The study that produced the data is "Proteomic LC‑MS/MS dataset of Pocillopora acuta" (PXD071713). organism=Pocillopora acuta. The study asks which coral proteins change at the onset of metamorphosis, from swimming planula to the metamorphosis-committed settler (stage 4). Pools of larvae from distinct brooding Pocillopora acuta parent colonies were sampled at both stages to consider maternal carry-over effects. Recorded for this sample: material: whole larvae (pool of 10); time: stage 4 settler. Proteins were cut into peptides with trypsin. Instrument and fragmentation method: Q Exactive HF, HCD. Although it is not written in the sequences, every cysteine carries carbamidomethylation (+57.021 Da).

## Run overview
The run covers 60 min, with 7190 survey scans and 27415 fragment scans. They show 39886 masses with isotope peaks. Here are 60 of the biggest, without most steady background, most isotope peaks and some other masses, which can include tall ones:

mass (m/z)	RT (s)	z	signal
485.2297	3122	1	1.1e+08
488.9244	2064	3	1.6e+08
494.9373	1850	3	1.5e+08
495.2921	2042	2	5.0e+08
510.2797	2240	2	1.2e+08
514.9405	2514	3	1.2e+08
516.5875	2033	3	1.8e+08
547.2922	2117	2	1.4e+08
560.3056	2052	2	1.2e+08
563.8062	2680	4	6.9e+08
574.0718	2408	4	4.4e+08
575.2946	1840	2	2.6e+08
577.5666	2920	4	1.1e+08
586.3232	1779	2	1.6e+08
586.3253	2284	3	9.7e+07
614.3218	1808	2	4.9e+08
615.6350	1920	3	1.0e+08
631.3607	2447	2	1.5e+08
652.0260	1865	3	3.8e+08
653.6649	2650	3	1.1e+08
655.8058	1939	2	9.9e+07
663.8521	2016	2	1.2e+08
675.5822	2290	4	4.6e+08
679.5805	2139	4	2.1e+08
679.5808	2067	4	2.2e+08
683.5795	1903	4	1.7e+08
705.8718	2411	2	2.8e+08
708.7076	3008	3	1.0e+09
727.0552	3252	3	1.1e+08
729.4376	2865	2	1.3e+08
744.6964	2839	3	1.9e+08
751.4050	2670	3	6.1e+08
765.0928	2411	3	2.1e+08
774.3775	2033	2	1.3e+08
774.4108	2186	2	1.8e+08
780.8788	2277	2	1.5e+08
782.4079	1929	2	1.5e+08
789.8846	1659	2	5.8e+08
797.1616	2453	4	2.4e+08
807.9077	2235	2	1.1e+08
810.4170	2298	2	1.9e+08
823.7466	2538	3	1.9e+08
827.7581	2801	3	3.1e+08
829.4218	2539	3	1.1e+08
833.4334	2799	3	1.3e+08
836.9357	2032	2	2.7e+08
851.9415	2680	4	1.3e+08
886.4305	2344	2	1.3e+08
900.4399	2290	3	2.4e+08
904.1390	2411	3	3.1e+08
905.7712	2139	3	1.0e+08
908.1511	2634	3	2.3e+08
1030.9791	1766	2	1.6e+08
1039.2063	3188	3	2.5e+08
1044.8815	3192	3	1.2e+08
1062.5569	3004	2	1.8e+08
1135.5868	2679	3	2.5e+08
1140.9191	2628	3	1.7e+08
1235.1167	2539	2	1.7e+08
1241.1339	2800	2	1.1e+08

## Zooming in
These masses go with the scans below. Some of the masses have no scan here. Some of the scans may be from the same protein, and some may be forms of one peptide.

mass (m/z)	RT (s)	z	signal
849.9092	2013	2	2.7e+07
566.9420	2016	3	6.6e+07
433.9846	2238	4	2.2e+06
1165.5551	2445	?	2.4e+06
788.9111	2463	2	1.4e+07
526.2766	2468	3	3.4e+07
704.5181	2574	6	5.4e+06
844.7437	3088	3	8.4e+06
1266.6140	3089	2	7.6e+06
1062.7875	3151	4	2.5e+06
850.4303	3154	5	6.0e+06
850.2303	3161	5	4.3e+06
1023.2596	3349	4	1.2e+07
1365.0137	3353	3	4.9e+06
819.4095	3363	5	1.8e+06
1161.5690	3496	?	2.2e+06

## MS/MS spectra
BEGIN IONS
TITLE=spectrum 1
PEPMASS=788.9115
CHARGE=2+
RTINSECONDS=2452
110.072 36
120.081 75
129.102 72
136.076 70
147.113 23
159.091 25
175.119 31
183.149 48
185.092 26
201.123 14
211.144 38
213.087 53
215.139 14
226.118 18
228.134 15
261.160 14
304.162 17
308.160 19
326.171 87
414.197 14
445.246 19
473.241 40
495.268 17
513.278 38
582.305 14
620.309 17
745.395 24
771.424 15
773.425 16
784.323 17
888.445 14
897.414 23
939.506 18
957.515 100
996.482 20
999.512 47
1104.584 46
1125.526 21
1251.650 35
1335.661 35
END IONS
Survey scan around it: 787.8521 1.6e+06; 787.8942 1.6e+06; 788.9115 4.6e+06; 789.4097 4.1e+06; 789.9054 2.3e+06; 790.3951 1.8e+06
Best match: DPIFFPSFIHTQK
Estimated confidence: 0.99
Next best: none close
Protein: Catalase (pdam_00001882, A0A3M6TQ00, Pocillopora damicornis)
What each peak is: 110.072 -> immonium H, 120.081 -> immonium F, 129.102 -> y1-H2O, 147.113 -> y1, 183.149 -> int PI-CO, 185.092 -> a2, 211.144 -> int PI, 213.087 -> b2, 261.160 -> int IF, 308.160 -> b3-H2O, 326.171 -> b3, 445.246 -> a4, 473.241 -> b4, 495.268 -> y4-H2O, 513.278 -> y4, 582.305 -> int PSFIH, 620.309 -> b5, 773.425 -> y6, 939.506 -> y8-H2O, 957.515 -> y8, 1104.584 -> y9, 1251.650 -> y10

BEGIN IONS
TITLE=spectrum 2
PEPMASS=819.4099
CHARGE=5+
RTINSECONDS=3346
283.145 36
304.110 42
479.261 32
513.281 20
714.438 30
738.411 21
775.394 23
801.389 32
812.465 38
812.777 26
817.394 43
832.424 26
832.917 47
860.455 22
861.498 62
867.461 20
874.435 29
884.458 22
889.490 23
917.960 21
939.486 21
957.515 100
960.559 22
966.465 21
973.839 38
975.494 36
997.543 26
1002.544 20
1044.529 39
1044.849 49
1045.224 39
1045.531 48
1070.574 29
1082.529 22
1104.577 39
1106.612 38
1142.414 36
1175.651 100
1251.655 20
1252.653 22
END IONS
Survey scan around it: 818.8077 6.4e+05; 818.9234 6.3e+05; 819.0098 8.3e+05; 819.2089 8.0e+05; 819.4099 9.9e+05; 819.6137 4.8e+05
Best match: FYTEEGNWDLVGNNTPIFFIRDPIFFPSFIHTQK via the M+3 peak
Estimated confidence: 0.40
Next best: FYTEEGNWDLVGN(+0.98)NTPIFFIRDPIFFPSFIHTQK via the M+2 peak (prob. 0.05); FYTEEGN(+0.98)WDLVGNNTPIFFIRDPIFFPSFIHTQK via the M+2 peak (prob. 0.05); FYTEEGNWDLVGNN(+0.98)TPIFFIRDPIFFPSFIHTQK via the M+2 peak (prob. 0.05); other (prob. 0.45)
Deamidation and a 13C precursor both add about 1 Da.
Protein: Catalase (pdam_00001882, A0A3M6TQ00, Pocillopora damicornis), if the peptide is right
What each peak is, taking the likeliest candidate: 283.145 -> a2, 479.261 -> y8++, 513.281 -> y4, 860.455 -> y7, 957.515 -> y8, 1070.574 -> y17++, 1104.577 -> y9, 1175.651 -> y19++, 1251.655 -> y10, 1252.653 -> y10 iso1

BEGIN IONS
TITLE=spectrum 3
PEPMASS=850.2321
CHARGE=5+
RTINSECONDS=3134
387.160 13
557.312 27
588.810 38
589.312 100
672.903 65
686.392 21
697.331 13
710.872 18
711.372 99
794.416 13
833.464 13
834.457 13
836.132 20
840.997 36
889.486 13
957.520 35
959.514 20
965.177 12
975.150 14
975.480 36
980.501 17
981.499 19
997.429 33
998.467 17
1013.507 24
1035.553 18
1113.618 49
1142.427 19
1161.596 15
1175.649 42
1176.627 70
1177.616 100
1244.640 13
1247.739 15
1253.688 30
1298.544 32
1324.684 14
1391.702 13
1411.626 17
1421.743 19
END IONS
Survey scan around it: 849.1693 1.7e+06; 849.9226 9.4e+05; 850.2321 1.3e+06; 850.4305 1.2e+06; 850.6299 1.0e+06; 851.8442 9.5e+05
Best match: FYTEEGNWDLVGNNTPIFFIRDPIFFPSFIHTQKR via the M+1 peak
Estimated confidence: 0.50
Next best: other (prob. 0.50)
Protein: Catalase (pdam_00001882, A0A3M6TQ00, Pocillopora damicornis), if the peptide is right
What each peak is: 557.312 -> y9++, 836.132 -> y20+++, 1035.553 -> y26+++, 1113.618 -> y9, 1142.427 -> b9, 1253.688 -> y20++, 1411.626 -> b12

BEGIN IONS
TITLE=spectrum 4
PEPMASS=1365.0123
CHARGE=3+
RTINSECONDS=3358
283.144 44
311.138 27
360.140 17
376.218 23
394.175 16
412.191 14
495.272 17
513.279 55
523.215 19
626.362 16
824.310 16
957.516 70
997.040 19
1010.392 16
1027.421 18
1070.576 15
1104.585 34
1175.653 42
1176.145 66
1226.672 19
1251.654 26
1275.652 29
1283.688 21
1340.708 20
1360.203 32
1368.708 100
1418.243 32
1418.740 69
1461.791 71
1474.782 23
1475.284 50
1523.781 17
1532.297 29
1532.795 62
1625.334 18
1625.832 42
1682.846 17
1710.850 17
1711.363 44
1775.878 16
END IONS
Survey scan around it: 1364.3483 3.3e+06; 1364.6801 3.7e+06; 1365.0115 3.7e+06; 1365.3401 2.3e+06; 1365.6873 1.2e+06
Best match: FYTEEGNWDLVGNN(+0.98)TPIFFIRDPIFFPSFIHTQK via the M+2 peak
Estimated confidence: 0.65
Next best: FYTEEGNWDLVGN(+0.98)NTPIFFIRDPIFFPSFIHTQK via the M+2 peak (prob. 0.25)
Protein: Catalase (pdam_00001882, A0A3M6TQ00, Pocillopora damicornis)
What each peak is, taking the likeliest candidate: 283.144 -> a2, 311.138 -> b2, 360.140 -> int TEE, 376.218 -> y3, 394.175 -> b3-H2O, 412.191 -> b3, 495.272 -> y4-H2O, 513.279 -> y4, 523.215 -> b4-H2O, 626.362 -> y5, 824.310 -> b7-NH3, 957.516 -> y8, 997.040 -> y16++, 1010.392 -> b8-NH3, 1027.421 -> b8, 1070.576 -> y17++, 1104.585 -> y9, 1175.653 -> y19++, 1176.145 -> y19++ iso1, 1251.654 -> y10, 1283.688 -> y21++, 1340.708 -> y22++, 1360.203 -> y23-H2O++, 1418.740 -> y24++, 1461.791 -> y12, 1475.284 -> y25++, 1523.781 -> y26-H2O++, 1532.795 -> y26++, 1625.832 -> y27++, 1682.846 -> y28++, 1711.363 -> y29++, 1775.878 -> y30++

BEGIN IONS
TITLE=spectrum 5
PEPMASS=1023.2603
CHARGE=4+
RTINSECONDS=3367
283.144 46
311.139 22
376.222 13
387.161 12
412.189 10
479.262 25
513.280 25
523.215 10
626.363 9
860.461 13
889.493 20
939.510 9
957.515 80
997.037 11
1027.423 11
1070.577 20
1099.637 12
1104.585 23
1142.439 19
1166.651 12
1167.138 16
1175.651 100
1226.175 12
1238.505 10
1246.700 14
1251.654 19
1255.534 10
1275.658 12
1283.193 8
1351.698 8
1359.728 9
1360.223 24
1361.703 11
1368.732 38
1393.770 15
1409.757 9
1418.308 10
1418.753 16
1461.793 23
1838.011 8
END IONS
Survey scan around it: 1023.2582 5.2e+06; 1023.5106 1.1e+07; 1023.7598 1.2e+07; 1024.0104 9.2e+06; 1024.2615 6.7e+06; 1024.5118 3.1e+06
Compared with scan 1, the neutral mass is about 2513.20 Da heavier. The peaks in common include that scan's y4, y8, y9 and y10.
Best match: FYTEEGNWDLVGNNTPIFFIRDPIFFPSFIHTQK
Estimated confidence: 0.99
Next best: none close
Protein: Catalase (pdam_00001882, A0A3M6TQ00, Pocillopora damicornis)
What each peak is: 283.144 -> a2, 311.139 -> b2, 376.222 -> y3, 387.161 -> int GNNT, 412.189 -> b3, 479.262 -> y8++, 513.280 -> y4, 523.215 -> b4-H2O, 626.363 -> y5, 860.461 -> y7, 939.510 -> y8-H2O, 957.515 -> y8, 997.037 -> y16++, 1027.423 -> b8, 1070.577 -> y17++, 1104.585 -> y9, 1142.439 -> b9, 1166.651 -> y19-H2O++, 1167.138 -> y19-NH3++, 1175.651 -> y19++, 1226.175 -> y20++, 1238.505 -> b10-NH3, 1251.654 -> y10, 1255.534 -> b10, 1283.193 -> y21++, 1359.728 -> y23-H2O++, 1360.223 -> y23-NH3++, 1368.732 -> y23++, 1409.757 -> y24-NH3++, 1461.793 -> y12

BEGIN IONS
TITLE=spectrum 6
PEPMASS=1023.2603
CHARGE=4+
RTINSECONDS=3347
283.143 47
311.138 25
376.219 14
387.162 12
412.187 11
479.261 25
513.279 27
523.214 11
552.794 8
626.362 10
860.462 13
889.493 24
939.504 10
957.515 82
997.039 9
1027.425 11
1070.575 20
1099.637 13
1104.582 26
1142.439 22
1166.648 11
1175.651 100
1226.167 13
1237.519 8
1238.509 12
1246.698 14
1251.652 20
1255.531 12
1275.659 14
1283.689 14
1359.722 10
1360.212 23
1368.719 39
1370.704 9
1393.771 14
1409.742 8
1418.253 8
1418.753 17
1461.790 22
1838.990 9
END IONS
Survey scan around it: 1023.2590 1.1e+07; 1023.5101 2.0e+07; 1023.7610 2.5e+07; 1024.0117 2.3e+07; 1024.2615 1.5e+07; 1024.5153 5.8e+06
The same precursor as scan 5 and at about the same time. Shared peaks include that scan's y9, y10, y12, y16++, y17++, y19++, y20++ and y23++.
Best match: FYTEEGNWDLVGNNTPIFFIRDPIFFPSFIHTQK
Estimated confidence: 0.99
Next best: none close
Protein: Catalase (pdam_00001882, A0A3M6TQ00, Pocillopora damicornis)
What each peak is: 283.143 -> a2, 311.138 -> b2, 376.219 -> y3, 387.162 -> int GNNT, 412.187 -> b3, 479.261 -> y8++, 513.279 -> y4, 523.214 -> b4-H2O, 552.794 -> y9++, 626.362 -> y5, 860.462 -> y7, 939.504 -> y8-H2O, 957.515 -> y8, 997.039 -> y16++, 1027.425 -> b8, 1070.575 -> y17++, 1104.582 -> y9, 1142.439 -> b9, 1175.651 -> y19++, 1226.167 -> y20++, 1237.519 -> b10-H2O, 1238.509 -> b10-NH3, 1251.652 -> y10, 1255.531 -> b10, 1359.722 -> y23-H2O++, 1360.212 -> y23-NH3++, 1368.719 -> y23++, 1409.742 -> y24-NH3++, 1418.253 -> y24++, 1418.753 -> y24++ iso1, 1461.790 -> y12

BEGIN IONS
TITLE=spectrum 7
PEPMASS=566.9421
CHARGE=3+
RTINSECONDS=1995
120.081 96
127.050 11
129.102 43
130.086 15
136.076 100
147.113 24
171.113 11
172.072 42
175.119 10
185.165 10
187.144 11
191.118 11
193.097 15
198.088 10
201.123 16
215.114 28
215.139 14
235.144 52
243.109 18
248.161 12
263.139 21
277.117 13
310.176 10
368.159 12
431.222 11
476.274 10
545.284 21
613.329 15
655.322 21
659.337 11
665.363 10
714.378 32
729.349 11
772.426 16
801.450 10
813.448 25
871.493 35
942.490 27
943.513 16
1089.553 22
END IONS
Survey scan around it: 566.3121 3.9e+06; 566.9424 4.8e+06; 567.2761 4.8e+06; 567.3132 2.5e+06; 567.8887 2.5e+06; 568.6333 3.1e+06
Best match: GGGAFGYFEVTHDITK
Estimated confidence: 0.99
Next best: none close
Protein: Catalase (pdam_00001882, A0A3M6TQ00, Pocillopora damicornis)
What each peak is: 120.081 -> immonium F, 129.102 -> y1-H2O, 130.086 -> y1-NH3, 136.076 -> immonium Y, 147.113 -> y1, 172.072 -> b3, 187.144 -> int IT-CO, 201.123 -> int VT, 215.114 -> a4, 215.139 -> int IT, 243.109 -> b4, 248.161 -> y2, 277.117 -> int FE, 368.159 -> int FGY, 476.274 -> y4, 545.284 -> y9++, 613.329 -> y5, 655.322 -> y11++, 714.378 -> y6, 813.448 -> y7, 942.490 -> y8, 1089.553 -> y9

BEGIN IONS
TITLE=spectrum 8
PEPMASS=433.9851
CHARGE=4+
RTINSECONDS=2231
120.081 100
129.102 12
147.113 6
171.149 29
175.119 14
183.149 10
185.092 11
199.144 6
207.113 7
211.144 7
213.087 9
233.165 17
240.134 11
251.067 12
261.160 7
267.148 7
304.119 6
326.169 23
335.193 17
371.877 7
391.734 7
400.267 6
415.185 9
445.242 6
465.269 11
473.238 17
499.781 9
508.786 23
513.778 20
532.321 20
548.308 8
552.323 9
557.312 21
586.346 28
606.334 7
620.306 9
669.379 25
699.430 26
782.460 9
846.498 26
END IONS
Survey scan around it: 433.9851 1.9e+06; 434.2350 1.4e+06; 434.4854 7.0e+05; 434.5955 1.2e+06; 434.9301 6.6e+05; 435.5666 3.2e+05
Against scan 1, the neutral mass is about 156.10 Da heavier. Recurring here: that scan's b2, b3, b4 and b5. Moved by the same mass: that scan's y4 to 669.379 (y5 here).
Best match: DPIFFPSFIHTQKR
Estimated confidence: 0.99
Next best: none close
Protein: Catalase (pdam_00001882, A0A3M6TQ00, Pocillopora damicornis)
What each peak is: 120.081 -> immonium F, 175.119 -> y1, 183.149 -> int PI-CO, 185.092 -> a2, 211.144 -> int PI, 213.087 -> b2, 233.165 -> int IF-CO, 261.160 -> int IF, 326.169 -> b3, 335.193 -> y5++, 371.877 -> y9+++, 391.734 -> y6++, 445.242 -> a4, 465.269 -> y7++, 473.238 -> b4, 499.781 -> y8-H2O++, 508.786 -> y8++, 532.321 -> y4, 548.308 -> y9-H2O++, 557.312 -> y9++, 620.306 -> b5, 669.379 -> y5, 782.460 -> y6
Probable co-eluting peptide: VVGSLFLWRPK [z=3] - 147.113 -> y1, 199.144 -> b2, 400.267 -> y3, 586.346 -> y4, 699.430 -> y5, 846.498 -> y6

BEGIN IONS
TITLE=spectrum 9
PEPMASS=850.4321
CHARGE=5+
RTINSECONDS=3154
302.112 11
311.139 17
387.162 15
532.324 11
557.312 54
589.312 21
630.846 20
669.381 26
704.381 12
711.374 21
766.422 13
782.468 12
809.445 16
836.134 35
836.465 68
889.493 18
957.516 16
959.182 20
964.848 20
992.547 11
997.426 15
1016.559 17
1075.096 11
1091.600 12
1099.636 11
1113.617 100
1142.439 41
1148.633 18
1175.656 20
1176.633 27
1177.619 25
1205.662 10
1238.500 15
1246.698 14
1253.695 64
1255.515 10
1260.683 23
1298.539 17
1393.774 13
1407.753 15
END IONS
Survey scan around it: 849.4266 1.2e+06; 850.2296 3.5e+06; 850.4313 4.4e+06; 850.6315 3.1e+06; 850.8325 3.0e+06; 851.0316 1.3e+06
Best match: FYTEEGNWDLVGNNTPIFFIRDPIFFPSFIHTQKR via the M+2 peak
Estimated confidence: 0.80
Next best: FYTEEGNWDLVGN(+0.98)NTPIFFIRDPIFFPSFIHTQKR via the M+1 peak (prob. 0.05); other (prob. 0.15)
Deamidation and a 13C precursor both add about 1 Da.
Protein: Catalase (pdam_00001882, A0A3M6TQ00, Pocillopora damicornis)
What each peak is, taking the likeliest candidate: 302.112 -> int WD, 311.139 -> b2, 387.162 -> int GNNT, 532.324 -> y4, 557.312 -> y9++, 630.846 -> y10++, 669.381 -> y5, 704.381 -> y11++, 782.468 -> y6, 809.445 -> y13++, 836.134 -> y20+++, 836.465 -> y20+++ iso1, 964.848 -> y24+++, 992.547 -> y16-H2O++, 1016.559 -> y8, 1075.096 -> y17++, 1113.617 -> y9, 1142.439 -> b9, 1148.633 -> y18++, 1238.500 -> b10-NH3, 1253.695 -> y20++, 1255.515 -> b10, 1260.683 -> y10, 1407.753 -> y11

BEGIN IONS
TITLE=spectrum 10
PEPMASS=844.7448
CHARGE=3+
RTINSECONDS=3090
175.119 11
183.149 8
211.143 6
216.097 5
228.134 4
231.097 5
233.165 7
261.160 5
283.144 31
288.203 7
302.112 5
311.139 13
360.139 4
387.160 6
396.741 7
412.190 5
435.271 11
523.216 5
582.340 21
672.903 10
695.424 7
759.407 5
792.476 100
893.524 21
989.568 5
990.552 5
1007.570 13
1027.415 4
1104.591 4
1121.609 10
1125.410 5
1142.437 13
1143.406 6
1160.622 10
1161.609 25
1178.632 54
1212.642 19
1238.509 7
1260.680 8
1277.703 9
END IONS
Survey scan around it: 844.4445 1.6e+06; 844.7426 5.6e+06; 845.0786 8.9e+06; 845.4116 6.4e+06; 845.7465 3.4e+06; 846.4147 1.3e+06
Compared with scan 5, the neutral mass is about 1557.80 Da lighter. Shared peaks include scan 5's b2, b3, b8 and b9. Shifted by that mass, divided by the ion's charge: that scan's y19++ to 396.741 (y6++ here).
Best match: FYTEEGNWDLVGNNTPIFFIR
Estimated confidence: 0.99
Next best: none close
Protein: Catalase (pdam_00001882, A0A3M6TQ00, Pocillopora damicornis)
What each peak is: 175.119 -> y1, 183.149 -> int PI-CO, 211.143 -> int PI, 216.097 -> int NT, 231.097 -> int TE, 233.165 -> int IF-CO, 261.160 -> int IF, 283.144 -> a2, 288.203 -> y2, 302.112 -> int WD, 311.139 -> b2, 360.139 -> int TEE, 387.160 -> int GNNT, 396.741 -> y6++, 412.190 -> b3, 435.271 -> y3, 523.216 -> b4-H2O, 582.340 -> y4, 695.424 -> y5, 792.476 -> y6, 893.524 -> y7, 1007.570 -> y8, 1027.415 -> b8, 1104.591 -> y9-NH3, 1121.609 -> y9, 1125.410 -> b9-NH3, 1142.437 -> b9, 1160.622 -> y10-H2O, 1161.609 -> y10-NH3, 1178.632 -> y10, 1238.509 -> b10-NH3, 1260.680 -> y11-NH3, 1277.703 -> y11

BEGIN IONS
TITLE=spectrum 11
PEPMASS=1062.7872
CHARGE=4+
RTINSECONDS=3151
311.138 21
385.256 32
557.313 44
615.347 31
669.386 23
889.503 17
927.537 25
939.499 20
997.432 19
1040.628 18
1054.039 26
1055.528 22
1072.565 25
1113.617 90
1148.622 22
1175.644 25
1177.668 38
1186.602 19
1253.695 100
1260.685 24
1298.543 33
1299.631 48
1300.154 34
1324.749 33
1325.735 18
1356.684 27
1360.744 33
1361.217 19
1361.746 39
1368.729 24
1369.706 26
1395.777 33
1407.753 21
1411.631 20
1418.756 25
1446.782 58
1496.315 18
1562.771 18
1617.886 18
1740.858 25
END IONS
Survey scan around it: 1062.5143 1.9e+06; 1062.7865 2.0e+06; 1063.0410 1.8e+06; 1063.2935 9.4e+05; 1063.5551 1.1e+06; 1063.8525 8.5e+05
Best match: FYTEEGNWDLVGNNTPIFFIRDPIFFPSFIHTQKR via the M+2 peak
Estimated confidence: 0.80
Next best: FYTEEGN(+0.98)WDLVGNNTPIFFIRDPIFFPSFIHTQKR via the M+1 peak (prob. 0.05); other (prob. 0.15)
Deamidation and a 13C precursor both add about 1 Da.
Protein: Catalase (pdam_00001882, A0A3M6TQ00, Pocillopora damicornis)
What each peak is, taking the likeliest candidate: 311.138 -> b2, 557.313 -> y9++, 669.386 -> y5, 1113.617 -> y9, 1148.622 -> y18++, 1253.695 -> y20++, 1260.685 -> y10, 1361.217 -> y22++, 1407.753 -> y11, 1411.631 -> b12, 1446.782 -> y24++, 1496.315 -> y25++, 1617.886 -> y13

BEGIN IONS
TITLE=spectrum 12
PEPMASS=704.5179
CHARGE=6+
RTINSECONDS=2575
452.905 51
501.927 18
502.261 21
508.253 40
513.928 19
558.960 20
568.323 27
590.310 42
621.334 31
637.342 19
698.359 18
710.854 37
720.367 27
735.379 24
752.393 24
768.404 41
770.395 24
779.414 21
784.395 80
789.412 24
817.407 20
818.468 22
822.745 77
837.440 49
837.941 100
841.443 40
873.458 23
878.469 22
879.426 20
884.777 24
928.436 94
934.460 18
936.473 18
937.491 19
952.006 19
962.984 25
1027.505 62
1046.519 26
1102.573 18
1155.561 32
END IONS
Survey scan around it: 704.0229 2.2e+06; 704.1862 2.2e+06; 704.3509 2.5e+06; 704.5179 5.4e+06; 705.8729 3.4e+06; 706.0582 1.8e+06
Best match: RNPVTHLKDPDM(+15.99)FWDFITLRPETTHQVCFLFADR via the M+3 peak
Estimated confidence: 0.85
Next best: other (prob. 0.15)
Protein: Catalase (pdam_00001882, A0A3M6TQ00, Pocillopora damicornis)
What each peak is: 508.253 -> y4, 568.323 -> b5, 621.334 -> y5, 637.342 -> b11++, 710.854 -> b12++, 735.379 -> y18+++, 768.404 -> y6, 784.395 -> b13++, 818.468 -> b7, 822.745 -> y20+++, 884.777 -> y21+++, 928.436 -> y7, 1027.505 -> y8, 1102.573 -> y18++, 1155.561 -> y9

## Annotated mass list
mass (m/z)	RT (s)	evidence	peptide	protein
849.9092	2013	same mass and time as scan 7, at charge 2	GGGAFGYFEVTHDITK	Catalase (A0A3M6TQ00)
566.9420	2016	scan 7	GGGAFGYFEVTHDITK	Catalase (A0A3M6TQ00)
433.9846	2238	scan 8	DPIFFPSFIHTQKR	Catalase (A0A3M6TQ00)
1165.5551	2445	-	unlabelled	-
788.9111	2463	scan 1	DPIFFPSFIHTQK	Catalase (A0A3M6TQ00)
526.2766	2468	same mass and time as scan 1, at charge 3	DPIFFPSFIHTQK	Catalase (A0A3M6TQ00)
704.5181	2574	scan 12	RNPVTHLKDPDM(+15.99)FWDFITLRPETTHQVCFLFADR via the M+3 peak	Catalase (A0A3M6TQ00)
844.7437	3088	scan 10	FYTEEGNWDLVGNNTPIFFIR	Catalase (A0A3M6TQ00)
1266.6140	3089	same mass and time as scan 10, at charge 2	FYTEEGNWDLVGNNTPIFFIR	Catalase (A0A3M6TQ00)
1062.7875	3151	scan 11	FYTEEGNWDLVGNNTPIFFIRDPIFFPSFIHTQKR via the M+2 peak (uncertain)	Catalase (A0A3M6TQ00)
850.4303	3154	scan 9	FYTEEGNWDLVGNNTPIFFIRDPIFFPSFIHTQKR via the M+2 peak (uncertain)	Catalase (A0A3M6TQ00)
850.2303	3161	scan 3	FYTEEGNWDLVGNNTPIFFIRDPIFFPSFIHTQKR via the M+1 peak (uncertain)	Catalase (A0A3M6TQ00), if the peptide is right
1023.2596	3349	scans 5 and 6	FYTEEGNWDLVGNNTPIFFIRDPIFFPSFIHTQK	Catalase (A0A3M6TQ00)
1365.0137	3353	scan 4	FYTEEGNWDLVGNN(+0.98)TPIFFIRDPIFFPSFIHTQK via the M+2 peak (uncertain)	Catalase (A0A3M6TQ00)
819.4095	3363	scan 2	FYTEEGNWDLVGNNTPIFFIRDPIFFPSFIHTQK via the M+3 peak (only a guess)	Catalase (A0A3M6TQ00), if the peptide is right
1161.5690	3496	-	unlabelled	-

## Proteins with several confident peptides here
- Scans 1, 4, 5, 6, 7, 8, 9, 10, 11 and 12: 7 peptides of Catalase (pdam_00001882, A0A3M6TQ00, Pocillopora damicornis). These scans cover residues 98-113 and 156-223 of its 540 residues. Scans 2 and 3 may belong here too.